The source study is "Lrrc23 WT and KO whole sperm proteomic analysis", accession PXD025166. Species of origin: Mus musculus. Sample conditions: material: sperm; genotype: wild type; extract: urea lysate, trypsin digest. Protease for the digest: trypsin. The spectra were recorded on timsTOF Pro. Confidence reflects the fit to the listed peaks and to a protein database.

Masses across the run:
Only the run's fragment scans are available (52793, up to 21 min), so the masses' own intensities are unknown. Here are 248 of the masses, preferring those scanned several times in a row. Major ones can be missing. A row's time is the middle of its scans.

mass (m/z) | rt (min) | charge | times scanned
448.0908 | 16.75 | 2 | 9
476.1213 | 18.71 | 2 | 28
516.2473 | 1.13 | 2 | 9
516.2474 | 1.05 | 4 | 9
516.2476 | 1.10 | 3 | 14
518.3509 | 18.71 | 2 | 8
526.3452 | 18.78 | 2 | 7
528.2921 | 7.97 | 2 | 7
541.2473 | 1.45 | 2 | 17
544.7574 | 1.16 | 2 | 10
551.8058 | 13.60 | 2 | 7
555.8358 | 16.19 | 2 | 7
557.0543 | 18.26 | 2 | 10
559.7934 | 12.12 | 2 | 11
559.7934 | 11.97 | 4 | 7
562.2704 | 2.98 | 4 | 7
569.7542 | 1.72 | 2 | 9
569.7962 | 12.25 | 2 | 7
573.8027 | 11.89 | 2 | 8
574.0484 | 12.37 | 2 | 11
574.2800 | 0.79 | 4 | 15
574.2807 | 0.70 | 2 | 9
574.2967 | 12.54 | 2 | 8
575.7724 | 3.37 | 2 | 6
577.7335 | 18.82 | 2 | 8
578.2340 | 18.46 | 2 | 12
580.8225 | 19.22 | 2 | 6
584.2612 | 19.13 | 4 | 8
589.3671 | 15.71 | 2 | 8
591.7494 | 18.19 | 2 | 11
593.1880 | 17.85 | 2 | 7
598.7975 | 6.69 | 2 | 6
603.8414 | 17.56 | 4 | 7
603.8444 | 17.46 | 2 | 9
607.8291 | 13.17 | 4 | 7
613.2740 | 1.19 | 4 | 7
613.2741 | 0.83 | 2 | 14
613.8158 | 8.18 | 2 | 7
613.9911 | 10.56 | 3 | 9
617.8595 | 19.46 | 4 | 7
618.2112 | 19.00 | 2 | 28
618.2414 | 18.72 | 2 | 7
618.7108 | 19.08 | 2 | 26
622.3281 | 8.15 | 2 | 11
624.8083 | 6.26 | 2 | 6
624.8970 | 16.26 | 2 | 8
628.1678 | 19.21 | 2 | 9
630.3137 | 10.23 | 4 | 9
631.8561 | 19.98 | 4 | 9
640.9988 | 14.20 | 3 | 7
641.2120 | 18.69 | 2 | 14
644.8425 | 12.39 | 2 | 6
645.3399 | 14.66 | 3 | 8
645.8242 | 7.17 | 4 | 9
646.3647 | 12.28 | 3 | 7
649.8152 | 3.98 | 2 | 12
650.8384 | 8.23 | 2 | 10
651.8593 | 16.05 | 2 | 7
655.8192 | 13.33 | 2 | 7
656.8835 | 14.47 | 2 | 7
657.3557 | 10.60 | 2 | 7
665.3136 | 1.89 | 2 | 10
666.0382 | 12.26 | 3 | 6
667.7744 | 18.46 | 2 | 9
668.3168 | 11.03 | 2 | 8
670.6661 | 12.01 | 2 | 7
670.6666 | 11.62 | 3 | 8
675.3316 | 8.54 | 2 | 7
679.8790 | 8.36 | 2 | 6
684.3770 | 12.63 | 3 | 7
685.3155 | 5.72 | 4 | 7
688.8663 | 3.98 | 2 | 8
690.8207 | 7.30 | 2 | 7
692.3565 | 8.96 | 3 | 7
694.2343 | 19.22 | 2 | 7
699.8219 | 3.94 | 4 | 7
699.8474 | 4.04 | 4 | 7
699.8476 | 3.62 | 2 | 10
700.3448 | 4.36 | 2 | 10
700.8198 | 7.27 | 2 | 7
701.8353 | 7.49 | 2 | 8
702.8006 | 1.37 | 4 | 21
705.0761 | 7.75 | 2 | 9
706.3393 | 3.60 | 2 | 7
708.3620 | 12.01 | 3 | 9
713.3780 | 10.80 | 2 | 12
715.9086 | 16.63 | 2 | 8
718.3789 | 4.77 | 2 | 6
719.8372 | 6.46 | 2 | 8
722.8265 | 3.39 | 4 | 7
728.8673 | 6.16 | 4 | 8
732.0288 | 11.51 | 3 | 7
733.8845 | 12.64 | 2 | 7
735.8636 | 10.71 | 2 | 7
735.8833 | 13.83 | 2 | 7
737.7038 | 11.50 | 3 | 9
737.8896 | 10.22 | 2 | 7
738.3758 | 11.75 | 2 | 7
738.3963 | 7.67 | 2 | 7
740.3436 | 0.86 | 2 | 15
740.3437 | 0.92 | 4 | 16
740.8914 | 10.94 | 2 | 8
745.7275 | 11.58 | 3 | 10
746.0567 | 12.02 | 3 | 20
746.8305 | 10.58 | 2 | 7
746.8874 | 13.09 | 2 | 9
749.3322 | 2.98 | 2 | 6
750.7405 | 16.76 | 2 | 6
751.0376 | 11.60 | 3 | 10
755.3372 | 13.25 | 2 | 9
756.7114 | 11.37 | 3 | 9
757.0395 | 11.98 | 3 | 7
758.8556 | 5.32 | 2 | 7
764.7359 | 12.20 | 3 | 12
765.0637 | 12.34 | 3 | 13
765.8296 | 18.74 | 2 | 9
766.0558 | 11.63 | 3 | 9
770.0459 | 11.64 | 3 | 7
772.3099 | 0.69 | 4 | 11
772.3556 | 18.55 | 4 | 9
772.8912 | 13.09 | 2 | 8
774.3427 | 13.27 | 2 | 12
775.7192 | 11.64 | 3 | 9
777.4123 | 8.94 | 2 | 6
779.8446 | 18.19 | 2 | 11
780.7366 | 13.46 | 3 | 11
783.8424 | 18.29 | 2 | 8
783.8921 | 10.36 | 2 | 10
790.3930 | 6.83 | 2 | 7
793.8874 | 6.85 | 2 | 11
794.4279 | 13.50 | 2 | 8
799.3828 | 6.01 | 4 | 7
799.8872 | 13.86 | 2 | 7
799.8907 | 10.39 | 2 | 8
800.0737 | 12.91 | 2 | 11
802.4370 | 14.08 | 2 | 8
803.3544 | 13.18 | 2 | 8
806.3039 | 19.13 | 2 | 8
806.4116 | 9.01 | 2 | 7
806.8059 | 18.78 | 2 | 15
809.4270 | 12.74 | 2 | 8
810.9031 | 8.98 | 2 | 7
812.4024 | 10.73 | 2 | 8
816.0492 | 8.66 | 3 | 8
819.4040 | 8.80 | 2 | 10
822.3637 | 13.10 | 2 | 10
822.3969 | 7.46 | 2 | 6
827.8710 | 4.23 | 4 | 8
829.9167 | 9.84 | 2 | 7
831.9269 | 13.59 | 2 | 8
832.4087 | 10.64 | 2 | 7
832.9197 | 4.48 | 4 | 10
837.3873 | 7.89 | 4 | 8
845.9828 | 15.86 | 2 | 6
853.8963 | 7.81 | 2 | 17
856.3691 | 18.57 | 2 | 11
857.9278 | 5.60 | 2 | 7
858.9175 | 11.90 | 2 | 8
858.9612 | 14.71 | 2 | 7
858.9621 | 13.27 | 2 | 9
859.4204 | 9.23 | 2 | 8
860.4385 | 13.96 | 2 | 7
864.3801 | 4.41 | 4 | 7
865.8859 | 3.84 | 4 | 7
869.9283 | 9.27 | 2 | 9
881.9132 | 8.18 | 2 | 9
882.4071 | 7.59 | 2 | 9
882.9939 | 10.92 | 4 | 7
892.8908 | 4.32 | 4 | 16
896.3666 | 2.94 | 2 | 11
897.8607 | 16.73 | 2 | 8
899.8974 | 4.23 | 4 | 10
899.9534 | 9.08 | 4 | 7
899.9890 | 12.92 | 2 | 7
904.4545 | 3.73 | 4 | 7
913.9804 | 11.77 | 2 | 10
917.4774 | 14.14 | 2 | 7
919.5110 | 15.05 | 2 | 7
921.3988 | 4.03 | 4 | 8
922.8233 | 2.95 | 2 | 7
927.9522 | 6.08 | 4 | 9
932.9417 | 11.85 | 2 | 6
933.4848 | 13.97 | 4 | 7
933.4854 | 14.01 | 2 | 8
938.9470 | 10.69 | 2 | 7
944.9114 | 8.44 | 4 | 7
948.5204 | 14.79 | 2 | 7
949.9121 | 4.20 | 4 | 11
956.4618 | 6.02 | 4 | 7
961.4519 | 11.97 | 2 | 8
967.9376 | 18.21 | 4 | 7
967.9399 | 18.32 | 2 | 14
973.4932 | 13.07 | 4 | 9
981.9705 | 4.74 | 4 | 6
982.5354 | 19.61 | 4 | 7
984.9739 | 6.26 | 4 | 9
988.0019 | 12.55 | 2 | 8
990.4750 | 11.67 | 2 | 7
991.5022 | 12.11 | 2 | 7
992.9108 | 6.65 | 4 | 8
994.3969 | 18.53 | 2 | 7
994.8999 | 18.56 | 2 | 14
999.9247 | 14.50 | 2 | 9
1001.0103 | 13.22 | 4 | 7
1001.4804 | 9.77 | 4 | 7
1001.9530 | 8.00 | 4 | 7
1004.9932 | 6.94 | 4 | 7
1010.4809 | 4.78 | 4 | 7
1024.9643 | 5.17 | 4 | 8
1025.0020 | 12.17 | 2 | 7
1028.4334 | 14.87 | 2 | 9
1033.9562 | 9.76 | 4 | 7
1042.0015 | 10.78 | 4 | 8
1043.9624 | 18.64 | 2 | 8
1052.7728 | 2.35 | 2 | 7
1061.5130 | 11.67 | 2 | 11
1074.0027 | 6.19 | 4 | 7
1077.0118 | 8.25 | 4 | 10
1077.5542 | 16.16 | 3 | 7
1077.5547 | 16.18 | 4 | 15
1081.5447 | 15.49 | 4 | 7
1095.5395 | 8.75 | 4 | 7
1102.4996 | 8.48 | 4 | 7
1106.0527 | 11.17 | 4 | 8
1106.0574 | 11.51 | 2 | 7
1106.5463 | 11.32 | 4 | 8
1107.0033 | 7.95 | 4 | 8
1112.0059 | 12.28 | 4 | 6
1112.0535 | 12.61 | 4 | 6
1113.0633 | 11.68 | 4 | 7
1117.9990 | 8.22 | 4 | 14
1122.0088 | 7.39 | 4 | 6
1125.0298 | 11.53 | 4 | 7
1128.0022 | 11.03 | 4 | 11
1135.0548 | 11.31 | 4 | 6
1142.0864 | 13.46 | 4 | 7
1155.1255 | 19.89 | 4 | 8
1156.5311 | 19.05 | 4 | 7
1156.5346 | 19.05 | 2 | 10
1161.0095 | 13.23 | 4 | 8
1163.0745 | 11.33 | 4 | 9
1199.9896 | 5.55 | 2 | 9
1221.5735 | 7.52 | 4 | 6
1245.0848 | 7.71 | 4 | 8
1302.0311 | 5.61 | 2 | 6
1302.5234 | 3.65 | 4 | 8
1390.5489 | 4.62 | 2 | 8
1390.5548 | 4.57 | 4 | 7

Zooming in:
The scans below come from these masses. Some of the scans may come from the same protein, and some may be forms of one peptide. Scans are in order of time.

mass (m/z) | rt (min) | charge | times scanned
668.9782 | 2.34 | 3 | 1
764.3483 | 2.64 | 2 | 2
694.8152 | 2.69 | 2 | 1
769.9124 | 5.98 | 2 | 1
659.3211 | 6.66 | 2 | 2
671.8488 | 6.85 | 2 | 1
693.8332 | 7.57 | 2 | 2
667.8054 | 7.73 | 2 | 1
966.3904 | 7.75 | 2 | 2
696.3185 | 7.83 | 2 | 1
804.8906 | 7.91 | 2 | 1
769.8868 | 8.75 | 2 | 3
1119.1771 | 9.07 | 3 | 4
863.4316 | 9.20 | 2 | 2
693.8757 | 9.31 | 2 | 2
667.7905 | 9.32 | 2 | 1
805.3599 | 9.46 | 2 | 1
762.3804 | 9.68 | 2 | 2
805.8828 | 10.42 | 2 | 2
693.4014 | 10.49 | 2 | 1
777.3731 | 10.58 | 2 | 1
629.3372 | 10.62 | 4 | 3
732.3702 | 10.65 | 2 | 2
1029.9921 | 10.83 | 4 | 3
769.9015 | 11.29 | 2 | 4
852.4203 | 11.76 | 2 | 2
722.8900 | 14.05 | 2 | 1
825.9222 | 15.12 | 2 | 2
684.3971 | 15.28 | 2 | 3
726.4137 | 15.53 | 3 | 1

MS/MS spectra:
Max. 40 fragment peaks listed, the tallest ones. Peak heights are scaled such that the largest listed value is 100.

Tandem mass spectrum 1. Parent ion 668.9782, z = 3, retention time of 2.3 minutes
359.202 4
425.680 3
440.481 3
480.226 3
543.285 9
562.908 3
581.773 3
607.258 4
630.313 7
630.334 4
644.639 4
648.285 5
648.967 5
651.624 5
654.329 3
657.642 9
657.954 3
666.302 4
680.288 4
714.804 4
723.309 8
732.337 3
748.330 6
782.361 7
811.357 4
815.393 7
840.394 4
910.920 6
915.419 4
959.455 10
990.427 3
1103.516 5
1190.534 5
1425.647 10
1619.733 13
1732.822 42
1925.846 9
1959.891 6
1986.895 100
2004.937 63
Peptide call: [Carbamidomethyl]-QSLGHGQHGSGSGQSPSPSR, 0.25 / QSLGH[Carbamidomethyl]GQHGSGSGQSPSPSR, 0.10 / none of these, 0.65
The site of the modification is ambiguous.
Source protein: Hornerin (HRNR, Q86YZ3, Homo sapiens), a common contaminant, if the peptide is right
Explained peaks, assuming the first: 359.20 y3; 480.23 b9++; 543.29 y5; 630.31 y6; 723.31 b15-NH3++; 748.33 b7-NH3; 815.39 y8; 959.46 b9; 1103.52 b11; 1190.53 b12; 1425.65 y15; 1619.73 y17; 1732.82 y18; 2004.94 precursor

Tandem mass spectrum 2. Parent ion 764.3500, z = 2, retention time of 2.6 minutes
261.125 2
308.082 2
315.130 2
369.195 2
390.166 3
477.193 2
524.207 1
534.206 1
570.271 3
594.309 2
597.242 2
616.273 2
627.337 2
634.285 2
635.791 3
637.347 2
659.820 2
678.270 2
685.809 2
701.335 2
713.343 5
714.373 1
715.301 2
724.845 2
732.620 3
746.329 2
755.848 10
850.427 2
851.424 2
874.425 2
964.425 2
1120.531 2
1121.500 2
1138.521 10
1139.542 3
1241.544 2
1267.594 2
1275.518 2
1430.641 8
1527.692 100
Peptide call: PYESGSGHSSGLGHR, 0.85 / none of these, 0.15
Source protein: Hornerin (HRNR, Q86YZ3, Homo sapiens), a common contaminant
Explained peaks: 261.13 b2; 369.20 y3; 390.17 b3; 477.19 b4; 634.29 y13++; 678.27 b7; 755.85 precursor-NH3++; 850.43 y8; 1120.53 y12-H2O; 1121.50 y12-NH3; 1138.52 y12; 1267.59 y13; 1430.64 y14; 1527.69 precursor

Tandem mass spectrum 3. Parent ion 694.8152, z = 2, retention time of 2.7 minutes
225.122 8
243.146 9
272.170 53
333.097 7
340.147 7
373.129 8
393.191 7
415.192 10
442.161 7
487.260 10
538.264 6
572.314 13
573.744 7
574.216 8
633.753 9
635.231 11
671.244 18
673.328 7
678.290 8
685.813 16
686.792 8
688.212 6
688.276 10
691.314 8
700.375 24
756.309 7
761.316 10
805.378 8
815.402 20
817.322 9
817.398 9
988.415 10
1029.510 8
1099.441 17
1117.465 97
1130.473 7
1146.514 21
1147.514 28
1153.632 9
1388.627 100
Peptide call: ELDSEDQGKDPR, 0.90
Source protein: RIKEN cDNA 1700029H14 gene (1700029H14Rik, E9PY36)
Explained peaks: 225.12 b2-H2O; 272.17 y2; 340.15 b3-H2O; 572.31 y5; 671.24 b6-H2O; 685.81 precursor-H2O++; 700.38 y6; 815.40 y7; 817.32 b7; 1099.44 b10-H2O; 1117.47 b10; 1146.51 y10; 1147.51 y10 M+1; 1388.63 precursor

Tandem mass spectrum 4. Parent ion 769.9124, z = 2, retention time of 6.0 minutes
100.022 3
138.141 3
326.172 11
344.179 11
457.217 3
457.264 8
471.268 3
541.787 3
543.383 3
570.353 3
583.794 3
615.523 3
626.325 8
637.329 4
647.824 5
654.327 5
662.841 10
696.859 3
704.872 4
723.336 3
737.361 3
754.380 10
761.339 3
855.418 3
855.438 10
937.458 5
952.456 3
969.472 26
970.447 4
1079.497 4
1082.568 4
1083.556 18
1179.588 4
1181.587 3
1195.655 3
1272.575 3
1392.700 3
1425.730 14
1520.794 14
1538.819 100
Peptide call: LTEIINTQHENVK, 0.99
Source protein: Glycerol-3-phosphate dehydrogenase [NAD(+)], cytoplasmic (Gpd1, P13707)
Explained peaks: 326.17 b3-H2O; 344.18 b3; 457.26 b4; 541.79 y9++; 570.35 b5; 626.33 y5; 654.33 y11-NH3++; 662.84 y11++; 696.86 b12++; 737.36 y6-NH3; 754.38 y6; 855.44 y7; 952.46 y8-NH3; 969.47 y8; 1082.57 y9; 1179.59 b10; 1195.66 y10; 1392.70 b12; 1425.73 y12; 1538.82 precursor

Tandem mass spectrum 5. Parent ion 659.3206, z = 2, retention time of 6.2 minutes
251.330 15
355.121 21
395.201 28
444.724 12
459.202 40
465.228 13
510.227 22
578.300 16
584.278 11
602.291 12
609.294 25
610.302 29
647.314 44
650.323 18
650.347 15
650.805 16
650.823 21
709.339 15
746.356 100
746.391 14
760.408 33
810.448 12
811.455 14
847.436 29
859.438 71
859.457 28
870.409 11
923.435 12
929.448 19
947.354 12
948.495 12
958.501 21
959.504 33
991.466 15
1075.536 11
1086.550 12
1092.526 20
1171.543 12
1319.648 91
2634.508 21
Peptide call: C[Carbamidomethyl]AQVLHVDYGR, 0.99
Source protein: Tudor domain-containing protein 6 (Tdrd6, P61407)
Explained peaks: 395.20 y3; 459.20 b4; 510.23 y4; 609.29 y5; 650.81 precursor-NH3++; 709.34 b6; 746.36 y6; 859.44 y7; 923.44 b8; 958.50 y8

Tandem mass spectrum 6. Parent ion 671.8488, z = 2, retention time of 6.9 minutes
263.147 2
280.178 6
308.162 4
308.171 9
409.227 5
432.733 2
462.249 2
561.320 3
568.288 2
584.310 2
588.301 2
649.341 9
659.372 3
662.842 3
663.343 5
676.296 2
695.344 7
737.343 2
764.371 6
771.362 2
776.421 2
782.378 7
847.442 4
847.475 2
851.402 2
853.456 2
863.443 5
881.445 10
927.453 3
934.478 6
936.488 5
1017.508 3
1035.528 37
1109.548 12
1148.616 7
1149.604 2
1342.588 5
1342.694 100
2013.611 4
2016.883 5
Peptide call: [Carbamidomethyl]-HLTSAQSVLDSK, 0.50 / H[Carbamidomethyl]LTSAQSVLDSK, 0.40
The site of the modification is ambiguous.
Source protein: 3-beta-hydroxysteroid-Delta(8),Delta(7)-isomerase (Ebp, P70245)
Explained peaks, assuming the first: 280.18 a2; 308.17 b2; 409.23 b3; 462.25 y4; 561.32 y5; 662.84 precursor-H2O++; 663.34 precursor-NH3++; 695.34 b6; 764.37 b7-H2O; 776.42 y7; 782.38 b7; 847.44 y8; 863.44 b8-H2O; 881.45 b8; 934.48 y9; 1017.51 y10-H2O; 1035.53 y10; 1109.55 b10; 1148.62 y11; 1342.69 precursor

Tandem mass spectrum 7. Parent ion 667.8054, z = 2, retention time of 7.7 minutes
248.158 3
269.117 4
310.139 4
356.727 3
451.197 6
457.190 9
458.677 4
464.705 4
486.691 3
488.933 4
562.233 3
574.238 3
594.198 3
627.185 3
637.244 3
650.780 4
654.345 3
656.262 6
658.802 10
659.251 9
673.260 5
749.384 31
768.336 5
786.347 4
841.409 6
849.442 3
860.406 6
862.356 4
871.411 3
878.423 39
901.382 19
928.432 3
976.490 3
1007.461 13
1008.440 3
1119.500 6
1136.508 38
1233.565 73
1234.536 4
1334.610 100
Peptide call: TPEEESIDWTK, 0.99
Source protein: Vesicular integral-membrane protein VIP36 (Lman2, Q9DBH5)
Explained peaks: 248.16 y2; 310.14 b3-H2O; 457.19 b4; 658.80 precursor-H2O++; 673.26 b6; 749.38 y6; 768.34 b7-H2O; 786.35 b7; 860.41 y7-H2O; 878.42 y7; 901.38 b8; 1007.46 y8; 1119.50 y9-NH3; 1136.51 y9; 1233.57 y10; 1334.61 precursor

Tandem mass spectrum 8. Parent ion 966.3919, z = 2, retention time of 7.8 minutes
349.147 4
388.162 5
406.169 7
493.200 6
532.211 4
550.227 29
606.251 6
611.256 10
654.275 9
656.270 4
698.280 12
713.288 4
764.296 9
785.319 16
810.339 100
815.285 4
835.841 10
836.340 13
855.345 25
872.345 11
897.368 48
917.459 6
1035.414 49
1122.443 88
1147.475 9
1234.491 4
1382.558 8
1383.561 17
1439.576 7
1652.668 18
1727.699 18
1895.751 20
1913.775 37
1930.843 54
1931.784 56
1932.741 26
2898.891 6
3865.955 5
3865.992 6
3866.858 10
Peptide call: HGSGSGQSSSYSPYGSGSGW, 0.99
Source protein: Hornerin (HRNR, Q86YZ3, Homo sapiens), a common contaminant
Explained peaks: 349.15 y3; 388.16 y4-H2O; 406.17 y4; 493.20 y5; 532.21 y6-H2O; 550.23 y6; 611.26 b7; 698.28 b8; 713.29 y7; 785.32 b9; 810.34 y8; 835.84 b18++; 836.34 b18++ M+1; 855.35 b19-H2O++; 872.35 b10; 897.37 y9; 1035.41 b11; 1122.44 b12; 1147.48 y11; 1234.49 y12; 1382.56 b14; 1439.58 b15; 1652.67 b18-H2O; 1727.70 b19; 1931.78 precursor

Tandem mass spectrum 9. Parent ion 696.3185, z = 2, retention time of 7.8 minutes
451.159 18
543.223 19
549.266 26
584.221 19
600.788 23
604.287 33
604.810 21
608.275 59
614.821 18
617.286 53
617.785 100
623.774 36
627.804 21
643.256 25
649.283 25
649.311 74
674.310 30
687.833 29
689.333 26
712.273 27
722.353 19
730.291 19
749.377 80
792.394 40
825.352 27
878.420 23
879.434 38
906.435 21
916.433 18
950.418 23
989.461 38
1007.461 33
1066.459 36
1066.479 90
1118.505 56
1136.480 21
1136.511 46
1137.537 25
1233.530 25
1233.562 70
Relative to scan 7, the neutral mass is about 57.03 Da heavier. The peaks in common include scan 7's y6, y7, y8, y9 and y10. Shifted by that mass: scan 7's b6 to 730.29.
Peptide call: [Carbamidomethyl]-TPEEESIDWTK, 0.90
Source protein: Vesicular integral-membrane protein VIP36 (Lman2, Q9DBH5)
Explained peaks: 549.27 y4; 608.28 y10-H2O++; 617.29 y10++; 643.26 b5; 712.27 b6-H2O; 730.29 b6; 749.38 y6; 825.35 b7-H2O; 878.42 y7; 989.46 y8-H2O; 1007.46 y8; 1118.51 y9-H2O; 1136.51 y9; 1233.56 y10

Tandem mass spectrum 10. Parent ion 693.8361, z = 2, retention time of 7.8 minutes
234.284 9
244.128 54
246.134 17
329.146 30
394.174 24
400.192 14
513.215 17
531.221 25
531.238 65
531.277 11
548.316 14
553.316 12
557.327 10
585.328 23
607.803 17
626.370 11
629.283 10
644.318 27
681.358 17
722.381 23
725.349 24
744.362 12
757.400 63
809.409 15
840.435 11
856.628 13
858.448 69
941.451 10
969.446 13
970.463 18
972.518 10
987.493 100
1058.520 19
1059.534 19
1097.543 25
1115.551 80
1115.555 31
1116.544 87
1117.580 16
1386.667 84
Peptide call: [Carbamidomethyl]-DVGAETLLHSC[Carbamidomethyl]K, 0.75 / D[Carbamidomethyl]VGAETLLHSC[Carbamidomethyl]K, 0.15
The site of the modification is ambiguous.
Source protein: Cytosolic non-specific dipeptidase (Cndp2, Q9D1A2)
Explained peaks, assuming the first: 244.13 a2; 329.15 b3; 394.17 y3; 513.22 y4-H2O; 531.24 y4; 607.80 y11++; 644.32 y5; 725.35 b7-H2O; 757.40 y6; 840.44 y7-H2O; 858.45 y7; 970.46 y8-NH3; 987.49 y8; 1058.52 y9; 1097.54 y10-H2O; 1115.55 y10; 1386.67 precursor

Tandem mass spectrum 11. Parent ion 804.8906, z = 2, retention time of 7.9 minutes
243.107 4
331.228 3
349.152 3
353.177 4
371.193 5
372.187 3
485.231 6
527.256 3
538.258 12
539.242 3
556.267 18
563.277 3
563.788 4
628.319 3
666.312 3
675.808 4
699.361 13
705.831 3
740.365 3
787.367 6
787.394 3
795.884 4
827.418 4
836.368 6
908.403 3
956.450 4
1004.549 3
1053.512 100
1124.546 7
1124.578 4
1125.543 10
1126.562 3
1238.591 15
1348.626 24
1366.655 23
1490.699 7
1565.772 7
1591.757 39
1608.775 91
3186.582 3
Peptide call: EIQNAPEQAC[Carbamidomethyl]HLAK, 0.99
Source protein: 14-3-3 protein gamma (Ywhag, P61982)
Explained peaks: 243.11 int(QN); 331.23 y3; 353.18 b3-H2O; 371.19 b3; 485.23 b4; 527.26 y9++; 538.26 b5-H2O; 539.24 b5-NH3; 556.27 b5; 628.32 y5; 699.36 y6; 740.37 y13++; 795.88 precursor-H2O++; 827.42 y7; 956.45 y8; 1053.51 y9; 1124.55 y10; 1238.59 y11; 1348.63 y12-H2O; 1366.66 y12; 1608.78 precursor

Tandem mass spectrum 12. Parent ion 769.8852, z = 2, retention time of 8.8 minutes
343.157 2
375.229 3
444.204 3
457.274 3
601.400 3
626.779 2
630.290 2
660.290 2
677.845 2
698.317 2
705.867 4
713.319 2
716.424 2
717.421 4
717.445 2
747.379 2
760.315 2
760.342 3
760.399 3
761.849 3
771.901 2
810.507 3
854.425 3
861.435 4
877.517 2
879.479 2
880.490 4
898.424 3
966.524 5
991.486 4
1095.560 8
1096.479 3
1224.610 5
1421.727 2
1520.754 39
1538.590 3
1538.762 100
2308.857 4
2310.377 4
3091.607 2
Peptide call: [Carbamidomethyl]-EKEESYDLILSR, 0.30 / EK[Carbamidomethyl]EESYDLILSR, 0.05 / none of these, 0.65
The site of the modification is ambiguous.
Source protein: Glutathione S-transferase A4 (Gsta4, P24472), if the peptide is right
Explained peaks, assuming the first: 375.23 y3; 444.20 b3; 601.40 y5; 660.29 b5; 716.42 y6; 879.48 y7; 966.52 y8; 1095.56 y9; 1224.61 y10; 1538.76 precursor

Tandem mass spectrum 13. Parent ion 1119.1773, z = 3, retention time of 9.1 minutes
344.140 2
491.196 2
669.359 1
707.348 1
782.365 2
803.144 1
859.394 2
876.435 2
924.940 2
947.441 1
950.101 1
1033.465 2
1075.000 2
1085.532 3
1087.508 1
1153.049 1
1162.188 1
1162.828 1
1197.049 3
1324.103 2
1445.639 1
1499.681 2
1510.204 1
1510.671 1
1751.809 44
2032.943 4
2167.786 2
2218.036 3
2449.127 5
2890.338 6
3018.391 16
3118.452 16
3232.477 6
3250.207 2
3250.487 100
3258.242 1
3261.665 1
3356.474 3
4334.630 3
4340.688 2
Peptide call: none found

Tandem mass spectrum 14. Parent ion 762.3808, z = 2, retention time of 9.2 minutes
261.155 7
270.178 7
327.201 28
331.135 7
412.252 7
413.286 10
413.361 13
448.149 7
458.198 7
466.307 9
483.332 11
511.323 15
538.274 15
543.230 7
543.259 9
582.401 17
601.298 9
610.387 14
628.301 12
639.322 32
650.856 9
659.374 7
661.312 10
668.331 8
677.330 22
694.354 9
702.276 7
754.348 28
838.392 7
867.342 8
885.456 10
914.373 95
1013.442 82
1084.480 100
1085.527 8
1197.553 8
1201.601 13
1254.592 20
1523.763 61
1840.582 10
Peptide call: GLVGLAVC[Carbamidomethyl]DTPHER, 0.99
Source protein: NADH dehydrogenase [ubiquinone] 1 alpha subcomplex subunit 5 (Ndufa5, Q9CPP6)
Explained peaks: 270.18 b3; 327.20 b4; 511.32 b6; 538.27 y4; 610.39 b7; 639.32 y5; 668.33 y12-H2O++; 677.33 y12++; 754.35 y6; 885.46 b9; 914.37 y7; 1013.44 y8; 1084.48 y9; 1197.55 y10; 1254.59 y11; 1523.76 precursor

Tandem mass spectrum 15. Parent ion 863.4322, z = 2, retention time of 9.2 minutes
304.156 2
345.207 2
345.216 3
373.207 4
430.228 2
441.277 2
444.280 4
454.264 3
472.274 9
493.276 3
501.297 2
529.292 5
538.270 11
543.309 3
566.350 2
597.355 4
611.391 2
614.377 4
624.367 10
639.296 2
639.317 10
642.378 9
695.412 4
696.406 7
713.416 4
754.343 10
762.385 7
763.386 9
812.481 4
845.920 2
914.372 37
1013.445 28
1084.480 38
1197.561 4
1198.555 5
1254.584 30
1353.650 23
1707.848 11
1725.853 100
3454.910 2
Relative to scan 14, this peptide measures about 202.10 Da heavier. The peaks in common include scan 14's y4, y5, y6, y7, y8, y9, y10 and y11. Shifted by that mass: that scan's b3 to 472.27 (b5 here), b4 to 529.29 (b6 here), b6 to 713.42 (b8 here), b7 to 812.48 (b9 here).
Peptide call: TTGLVGLAVC[Carbamidomethyl]DTPHER, 0.99
Source protein: NADH dehydrogenase [ubiquinone] 1 alpha subcomplex subunit 5 (Ndufa5, Q9CPP6)
Explained peaks: 304.16 y2; 373.21 b4; 444.28 a5; 454.26 b5-H2O; 472.27 b5; 501.30 a6; 529.29 b6; 538.27 y4; 624.37 b7-H2O; 639.32 y5; 642.38 b7; 695.41 b8-H2O; 713.42 b8; 754.34 y6; 762.39 y14++; 812.48 b9; 914.37 y7; 1013.45 y8; 1084.48 y9; 1197.56 y10; 1198.56 y10 M+1; 1254.58 y11; 1353.65 y12; 1725.85 precursor

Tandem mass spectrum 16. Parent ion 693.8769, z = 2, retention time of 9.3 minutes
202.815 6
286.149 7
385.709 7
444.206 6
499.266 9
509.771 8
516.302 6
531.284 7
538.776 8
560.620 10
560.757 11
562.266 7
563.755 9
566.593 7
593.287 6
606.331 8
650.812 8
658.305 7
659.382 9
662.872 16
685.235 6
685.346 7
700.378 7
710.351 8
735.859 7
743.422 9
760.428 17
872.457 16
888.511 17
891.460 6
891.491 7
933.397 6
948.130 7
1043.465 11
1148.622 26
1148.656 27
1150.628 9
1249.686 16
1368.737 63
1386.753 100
Peptide call: HTFLQTGLSVAGR, 0.90
Source protein: Profilin-3 (Pfn3, Q9DAD6)
Explained peaks: 286.15 y3-NH3; 499.27 b4; 659.38 y7; 760.43 y8; 1249.69 y12; 1386.75 precursor

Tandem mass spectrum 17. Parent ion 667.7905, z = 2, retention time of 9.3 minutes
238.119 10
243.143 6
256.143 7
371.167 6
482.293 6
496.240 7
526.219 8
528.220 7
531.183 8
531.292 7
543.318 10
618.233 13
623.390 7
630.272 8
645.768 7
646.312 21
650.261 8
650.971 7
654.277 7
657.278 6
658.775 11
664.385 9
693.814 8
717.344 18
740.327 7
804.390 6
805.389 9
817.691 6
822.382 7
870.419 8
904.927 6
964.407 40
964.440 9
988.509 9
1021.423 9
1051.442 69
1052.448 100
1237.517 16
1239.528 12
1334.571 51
Peptide call: PWSC[Carbamidomethyl]SADEVQR, 0.99
Source protein: Heterogeneous nuclear ribonucleoprotein H (Hnrnph1, O35737)
Explained peaks: 256.14 a2; 371.17 b3; 526.22 y9++; 531.29 y4; 618.23 b5; 646.31 y5; 658.78 precursor-H2O++; 717.34 y6; 804.39 y7; 964.41 y8; 1051.44 y9; 1237.52 y10; 1334.57 precursor

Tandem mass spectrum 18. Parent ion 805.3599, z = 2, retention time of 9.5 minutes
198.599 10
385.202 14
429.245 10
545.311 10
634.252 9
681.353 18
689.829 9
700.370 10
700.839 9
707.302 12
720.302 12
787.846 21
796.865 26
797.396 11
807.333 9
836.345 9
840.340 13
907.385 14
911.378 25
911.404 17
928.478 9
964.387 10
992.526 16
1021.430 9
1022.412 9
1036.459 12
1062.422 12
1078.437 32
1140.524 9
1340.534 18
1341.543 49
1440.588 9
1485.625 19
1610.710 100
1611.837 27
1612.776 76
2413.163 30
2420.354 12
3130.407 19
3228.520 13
Peptide call: [Carbamidomethyl]-LVDFGNAEDC[Carbamidomethyl]VDAK, 0.85 / none of these, 0.15
Source protein: Tudor domain-containing protein 6 (Tdrd6, P61407)
Explained peaks: 385.20 b3; 707.30 y6; 720.30 y13++; 836.35 y7; 907.39 y8; 1021.43 y9; 1078.44 y10; 1340.53 y12

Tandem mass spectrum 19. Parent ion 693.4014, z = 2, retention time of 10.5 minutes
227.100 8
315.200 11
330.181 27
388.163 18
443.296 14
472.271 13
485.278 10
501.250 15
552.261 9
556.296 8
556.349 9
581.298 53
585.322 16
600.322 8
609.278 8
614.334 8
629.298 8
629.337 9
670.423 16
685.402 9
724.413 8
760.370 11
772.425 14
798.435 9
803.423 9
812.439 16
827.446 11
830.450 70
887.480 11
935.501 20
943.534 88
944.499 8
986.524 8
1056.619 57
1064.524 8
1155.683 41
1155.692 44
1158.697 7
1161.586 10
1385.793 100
Peptide call: MVVLLC[Carbamidomethyl]NLKPAK, 0.99
Source protein: Aminoacyl tRNA synthase complex-interacting multifunctional protein 1 (Aimp1, P31230)
Explained peaks: 315.20 y3; 330.18 b3; 388.16 int(LC[Carbamidomethyl]N); 443.30 y4; 472.27 y8++; 556.35 b5; 670.42 y6; 830.45 y7; 943.53 y8; 1056.62 y9; 1155.69 y10; 1385.79 precursor

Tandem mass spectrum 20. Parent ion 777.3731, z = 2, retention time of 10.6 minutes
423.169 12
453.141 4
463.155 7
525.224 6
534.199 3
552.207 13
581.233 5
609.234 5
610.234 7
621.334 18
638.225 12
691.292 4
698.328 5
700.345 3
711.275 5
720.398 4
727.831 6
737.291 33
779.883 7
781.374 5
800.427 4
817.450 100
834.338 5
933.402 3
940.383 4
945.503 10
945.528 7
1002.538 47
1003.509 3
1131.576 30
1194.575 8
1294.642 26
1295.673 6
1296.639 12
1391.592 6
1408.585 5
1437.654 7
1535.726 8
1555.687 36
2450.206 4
Peptide call: VC[Carbamidomethyl]YEGQPVGEFIR, 0.99
Source protein: Glycerol-3-phosphate dehydrogenase [NAD(+)], cytoplasmic (Gpd1, P13707)
Explained peaks: 423.17 b3; 453.14 int(C[Carbamidomethyl]YE); 534.20 b4-H2O; 552.21 b4; 581.23 a5; 609.23 b5; 621.33 y5; 720.40 y6; 727.83 y12++; 737.29 b6; 800.43 y7-NH3; 817.45 y7; 834.34 b7; 933.40 b8; 945.50 y8; 1002.54 y9; 1131.58 y10; 1294.64 y11; 1437.65 y12-NH3

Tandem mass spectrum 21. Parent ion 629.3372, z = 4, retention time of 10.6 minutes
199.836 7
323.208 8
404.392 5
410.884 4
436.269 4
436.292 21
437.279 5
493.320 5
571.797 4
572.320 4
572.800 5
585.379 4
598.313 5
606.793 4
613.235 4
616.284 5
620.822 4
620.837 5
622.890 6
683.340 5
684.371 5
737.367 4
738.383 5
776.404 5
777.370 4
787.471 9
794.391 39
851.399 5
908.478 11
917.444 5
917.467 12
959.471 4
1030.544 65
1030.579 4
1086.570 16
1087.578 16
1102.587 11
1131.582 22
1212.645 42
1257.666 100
Peptide call: not identified

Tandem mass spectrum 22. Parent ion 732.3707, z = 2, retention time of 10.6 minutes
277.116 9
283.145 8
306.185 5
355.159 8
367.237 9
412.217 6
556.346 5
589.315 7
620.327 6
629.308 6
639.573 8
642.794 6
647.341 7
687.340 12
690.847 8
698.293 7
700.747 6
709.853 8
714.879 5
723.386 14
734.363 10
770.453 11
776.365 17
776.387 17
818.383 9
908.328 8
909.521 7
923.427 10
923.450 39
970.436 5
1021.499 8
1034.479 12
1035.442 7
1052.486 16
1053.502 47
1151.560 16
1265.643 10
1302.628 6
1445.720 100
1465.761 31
Peptide call: QALVEFENIDSAK, 0.90
Source protein: Heterogeneous nuclear ribonucleoprotein L-like (Hnrnpll, Q921F4)
Explained peaks: 647.34 y6; 776.39 y7; 923.45 y8; 1034.48 y9-H2O; 1052.49 y9; 1151.56 y10

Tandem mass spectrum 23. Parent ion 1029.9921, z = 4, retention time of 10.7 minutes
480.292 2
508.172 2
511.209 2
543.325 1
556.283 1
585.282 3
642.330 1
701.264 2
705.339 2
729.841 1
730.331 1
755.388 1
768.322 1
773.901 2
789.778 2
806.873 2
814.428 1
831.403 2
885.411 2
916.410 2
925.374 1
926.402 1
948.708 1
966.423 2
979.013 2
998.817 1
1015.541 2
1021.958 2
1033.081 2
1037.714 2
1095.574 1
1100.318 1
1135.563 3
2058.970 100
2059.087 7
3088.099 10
Peptide call: unassigned

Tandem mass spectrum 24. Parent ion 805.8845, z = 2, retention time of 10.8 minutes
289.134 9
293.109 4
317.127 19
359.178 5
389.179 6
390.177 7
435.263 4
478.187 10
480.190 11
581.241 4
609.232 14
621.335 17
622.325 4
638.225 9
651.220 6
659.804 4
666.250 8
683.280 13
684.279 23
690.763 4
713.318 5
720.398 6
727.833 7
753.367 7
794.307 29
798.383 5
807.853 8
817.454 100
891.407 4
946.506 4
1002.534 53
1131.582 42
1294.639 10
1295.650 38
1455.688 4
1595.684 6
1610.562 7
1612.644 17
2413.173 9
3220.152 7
Against scan 20, this peptide measures about 57.02 Da heavier. Shared peaks include scan 20's y5, y6, y7, y9, y10, y11 and y12++. Shifted by that mass: scan 20's b3 to 480.19, b4 to 609.23, b5 to 666.25, b6 to 794.31.
Peptide call: [Carbamidomethyl]-VC[Carbamidomethyl]YEGQPVGEFIR, 0.90
Source protein: Glycerol-3-phosphate dehydrogenase [NAD(+)], cytoplasmic (Gpd1, P13707)
Explained peaks: 289.13 a2; 317.13 b2; 480.19 b3; 581.24 a4; 609.23 b4; 621.34 y5; 666.25 b5; 720.40 y6; 727.83 y12++; 794.31 b6; 817.45 y7; 1002.53 y9; 1131.58 y10; 1294.64 y11

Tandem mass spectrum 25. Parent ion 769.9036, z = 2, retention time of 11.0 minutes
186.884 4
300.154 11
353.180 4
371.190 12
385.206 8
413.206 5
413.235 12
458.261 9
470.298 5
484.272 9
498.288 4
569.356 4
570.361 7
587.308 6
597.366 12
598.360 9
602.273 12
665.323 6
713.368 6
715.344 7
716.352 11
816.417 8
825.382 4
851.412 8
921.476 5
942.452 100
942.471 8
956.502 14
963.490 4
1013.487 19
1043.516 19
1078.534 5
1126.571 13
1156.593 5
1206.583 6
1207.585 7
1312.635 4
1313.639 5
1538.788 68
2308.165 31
Peptide call: LIGELAPEEPSLDR, 0.99
Source protein: Acyl-CoA 6-desaturase (Fads2, Q9Z0R9)
Explained peaks: 300.15 int(IGE); 371.19 int(GELA); 413.24 b4; 587.31 y5; 597.37 b6; 713.37 y13++; 716.35 y6; 942.45 y8; 1013.49 y9; 1126.57 y10; 1312.64 y12; 1313.64 y12 M+1

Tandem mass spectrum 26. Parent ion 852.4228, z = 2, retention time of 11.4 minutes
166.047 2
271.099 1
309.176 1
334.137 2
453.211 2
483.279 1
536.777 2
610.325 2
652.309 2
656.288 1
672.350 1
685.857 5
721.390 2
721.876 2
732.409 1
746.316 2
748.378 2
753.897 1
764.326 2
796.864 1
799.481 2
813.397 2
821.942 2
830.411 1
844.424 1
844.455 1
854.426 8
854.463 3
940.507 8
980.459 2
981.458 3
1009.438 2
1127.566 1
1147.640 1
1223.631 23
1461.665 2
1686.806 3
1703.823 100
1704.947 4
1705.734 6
Peptide call: FDAFPGEPDKELNPK, 0.45 / none of these, 0.55
Source protein: Aminoacyl tRNA synthase complex-interacting multifunctional protein 1 (Aimp1, P31230), if the peptide is right
Explained peaks: 334.14 b3; 685.86 y12++; 746.32 b7-H2O; 764.33 b7; 940.51 y8; 1223.63 y11; 1703.82 precursor

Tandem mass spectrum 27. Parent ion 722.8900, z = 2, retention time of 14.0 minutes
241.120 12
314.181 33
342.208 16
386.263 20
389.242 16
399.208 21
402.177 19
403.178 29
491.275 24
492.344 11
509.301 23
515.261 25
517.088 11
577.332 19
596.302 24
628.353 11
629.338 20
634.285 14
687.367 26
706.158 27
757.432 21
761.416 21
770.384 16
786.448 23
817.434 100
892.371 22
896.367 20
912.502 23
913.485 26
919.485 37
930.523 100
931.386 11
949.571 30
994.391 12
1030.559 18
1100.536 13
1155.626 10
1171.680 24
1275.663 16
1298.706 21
Peptide call: C[Carbamidomethyl]LQLLGNLGSLEK, 0.99
Source protein: Integrator complex subunit 4 (Ints4, Q8CIM8)
Explained peaks: 389.24 y3; 402.18 b3; 515.26 b4; 577.33 y11-H2O++; 628.35 b5; 817.43 y8; 912.50 b8; 913.49 y9-NH3; 930.52 y9; 1171.68 y11

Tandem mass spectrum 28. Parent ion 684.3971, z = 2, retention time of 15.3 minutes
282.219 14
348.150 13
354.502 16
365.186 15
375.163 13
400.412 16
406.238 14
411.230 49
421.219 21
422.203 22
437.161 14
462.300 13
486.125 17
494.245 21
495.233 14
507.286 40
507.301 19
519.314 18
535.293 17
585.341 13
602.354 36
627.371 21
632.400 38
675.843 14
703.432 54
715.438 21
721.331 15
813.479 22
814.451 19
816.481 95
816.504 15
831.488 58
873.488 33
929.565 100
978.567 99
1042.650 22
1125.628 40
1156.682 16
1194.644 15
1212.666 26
Peptide call: GGPNIITLAD[Carbamidomethyl]IVK, 0.65 / GGPNIITLADIVK[Carbamidomethyl], 0.05 / none of these, 0.30
The site of the modification is ambiguous.
Source protein: Casein kinase II subunit alpha (Csnk2a1, Q60737), if the peptide is right
Explained peaks, assuming the first: 421.22 b5-H2O; 422.20 b5-NH3; 535.29 b6-NH3; 602.35 y5; 627.37 y11++; 715.44 y6; 816.48 y7; 929.57 y8; 1042.65 y9; 1156.68 y10

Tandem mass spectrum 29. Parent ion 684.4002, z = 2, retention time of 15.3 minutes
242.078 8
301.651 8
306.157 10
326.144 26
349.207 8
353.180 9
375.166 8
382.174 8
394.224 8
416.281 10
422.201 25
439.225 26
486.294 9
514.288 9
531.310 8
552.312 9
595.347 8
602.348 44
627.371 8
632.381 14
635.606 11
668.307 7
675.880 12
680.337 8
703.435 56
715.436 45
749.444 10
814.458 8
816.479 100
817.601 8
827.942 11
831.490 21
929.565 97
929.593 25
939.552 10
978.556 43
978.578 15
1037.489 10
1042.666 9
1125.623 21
Peptide call: GGPNIITLAD[Carbamidomethyl]IVK, 0.40 / GGPNIITLADIVK[Carbamidomethyl], 0.20 / none of these, 0.40
The site of the modification is ambiguous.
Source protein: Casein kinase II subunit alpha (Csnk2a1, Q60737), if the peptide is right
Explained peaks, assuming the first: 326.14 b4; 422.20 b5-NH3; 439.23 b5; 514.29 y4-NH3; 531.31 y4; 552.31 b6; 602.35 y5; 627.37 y11++; 675.88 precursor-NH3++; 715.44 y6; 816.48 y7; 929.57 y8

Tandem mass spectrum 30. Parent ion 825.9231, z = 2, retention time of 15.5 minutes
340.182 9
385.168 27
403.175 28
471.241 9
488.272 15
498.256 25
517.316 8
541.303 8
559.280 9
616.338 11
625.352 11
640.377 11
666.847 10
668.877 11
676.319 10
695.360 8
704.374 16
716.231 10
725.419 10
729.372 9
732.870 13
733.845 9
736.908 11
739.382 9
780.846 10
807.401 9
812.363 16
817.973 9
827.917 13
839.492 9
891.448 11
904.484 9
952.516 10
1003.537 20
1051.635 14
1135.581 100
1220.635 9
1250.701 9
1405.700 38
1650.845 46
Peptide call: SVSELPILHQDWLN, 0.90
Explained peaks: 340.18 int(ELP); 385.17 b4-H2O; 403.18 b4; 498.26 b5-H2O; 732.87 y12++; 812.36 y6; 1135.58 y9; 1405.70 b12; 1650.85 precursor

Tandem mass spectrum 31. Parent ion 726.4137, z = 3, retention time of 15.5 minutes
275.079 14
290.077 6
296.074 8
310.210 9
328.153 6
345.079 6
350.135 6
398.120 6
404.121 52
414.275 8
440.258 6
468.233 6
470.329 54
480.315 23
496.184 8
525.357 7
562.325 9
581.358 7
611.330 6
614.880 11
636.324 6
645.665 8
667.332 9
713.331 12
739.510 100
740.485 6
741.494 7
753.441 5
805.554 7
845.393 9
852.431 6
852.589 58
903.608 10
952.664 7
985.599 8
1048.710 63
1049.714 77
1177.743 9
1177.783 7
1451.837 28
Peptide call: FHEALKNC[Carbamidomethyl]EPVIGLVPILK, 0.90
Source protein: Small ribosomal subunit protein uS7m (Mrps7, Q80X85)
Explained peaks: 275.08 int(NC[Carbamidomethyl]); 310.21 int(PVI); 404.12 int(NC[Carbamidomethyl]E); 470.33 y4; 480.32 int(PVIGL); 739.51 y7; 852.59 y8; 1048.71 y10; 1049.71 y10 M+1; 1177.74 y11; 1451.84 y13

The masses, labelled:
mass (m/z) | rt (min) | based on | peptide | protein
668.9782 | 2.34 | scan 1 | [Carbamidomethyl]-QSLGHGQHGSGSGQSPSPSR (only a guess) | HRNR of Homo sapiens, a contaminant, if the peptide is right
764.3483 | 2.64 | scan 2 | PYESGSGHSSGLGHR | HRNR of Homo sapiens, a contaminant
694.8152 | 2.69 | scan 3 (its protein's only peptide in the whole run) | ELDSEDQGKDPR | RIKEN cDNA 1700029H14 gene (E9PY36) (rests on one peptide)
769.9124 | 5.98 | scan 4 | LTEIINTQHENVK | Gpd1
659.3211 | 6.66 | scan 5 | C[Carbamidomethyl]AQVLHVDYGR | Tdrd6
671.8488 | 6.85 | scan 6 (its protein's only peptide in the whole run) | [Carbamidomethyl]-HLTSAQSVLDSK (site uncertain) | Ebp (rests on one peptide)
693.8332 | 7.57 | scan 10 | [Carbamidomethyl]-DVGAETLLHSC[Carbamidomethyl]K (site uncertain) | Cndp2
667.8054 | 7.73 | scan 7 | TPEEESIDWTK | Lman2
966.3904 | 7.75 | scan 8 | HGSGSGQSSSYSPYGSGSGW | HRNR of Homo sapiens, a contaminant
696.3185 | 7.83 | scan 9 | [Carbamidomethyl]-TPEEESIDWTK | Lman2
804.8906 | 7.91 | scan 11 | EIQNAPEQAC[Carbamidomethyl]HLAK | Ywhag
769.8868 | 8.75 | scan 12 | [Carbamidomethyl]-EKEESYDLILSR (only a guess) | Gsta4, if the peptide is right
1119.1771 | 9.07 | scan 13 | no label | -
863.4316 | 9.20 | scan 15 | TTGLVGLAVC[Carbamidomethyl]DTPHER | Ndufa5
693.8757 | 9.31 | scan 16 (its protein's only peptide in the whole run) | HTFLQTGLSVAGR | Pfn3 (rests on one peptide)
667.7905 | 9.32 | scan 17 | PWSC[Carbamidomethyl]SADEVQR | Hnrnph1
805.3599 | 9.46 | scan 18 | [Carbamidomethyl]-LVDFGNAEDC[Carbamidomethyl]VDAK | Tdrd6
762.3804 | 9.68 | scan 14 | GLVGLAVC[Carbamidomethyl]DTPHER | Ndufa5
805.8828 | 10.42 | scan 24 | [Carbamidomethyl]-VC[Carbamidomethyl]YEGQPVGEFIR | Gpd1
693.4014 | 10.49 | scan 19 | MVVLLC[Carbamidomethyl]NLKPAK | Aimp1
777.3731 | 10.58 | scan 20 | VC[Carbamidomethyl]YEGQPVGEFIR | Gpd1
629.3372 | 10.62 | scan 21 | no label | -
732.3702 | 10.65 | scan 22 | QALVEFENIDSAK | Hnrnpll
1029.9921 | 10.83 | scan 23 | no label | -
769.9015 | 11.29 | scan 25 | LIGELAPEEPSLDR | Fads2
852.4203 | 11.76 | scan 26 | FDAFPGEPDKELNPK (only a guess) | Aimp1, if the peptide is right
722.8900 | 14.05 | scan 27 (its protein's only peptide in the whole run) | C[Carbamidomethyl]LQLLGNLGSLEK | Ints4 (rests on one peptide)
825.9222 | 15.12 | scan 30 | SVSELPILHQDWLN | -
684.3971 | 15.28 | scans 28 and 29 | GGPNIITLAD[Carbamidomethyl]IVK (uncertain) | Csnk2a1, if the peptide is right
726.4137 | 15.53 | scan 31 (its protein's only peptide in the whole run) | FHEALKNC[Carbamidomethyl]EPVIGLVPILK | Mrps7 (rests on one peptide)

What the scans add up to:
- Scans 2 and 8: 2 peptides of Hornerin (HRNR, Q86YZ3, Homo sapiens), a common contaminant. These scans cover residues 1039-1053 and 1484-1503 of its 2850 residues. Scan 1 may belong here too.
- Scans 4, 20 and 24: 2 peptides of Glycerol-3-phosphate dehydrogenase [NAD(+)], cytoplasmic (Gpd1, P13707). These scans cover residues 50-62 and 328-340 of its 349 residues.
- Scans 5 and 18: 2 peptides of Tudor domain-containing protein 6 (Tdrd6, P61407). These scans cover residues 339-349 and 1605-1618 of its 2134 residues.
- Scans 14 and 15: 2 peptides of NADH dehydrogenase [ubiquinone] 1 alpha subcomplex subunit 5 (Ndufa5, Q9CPP6). These scans cover residues 8-23 of its 116 residues.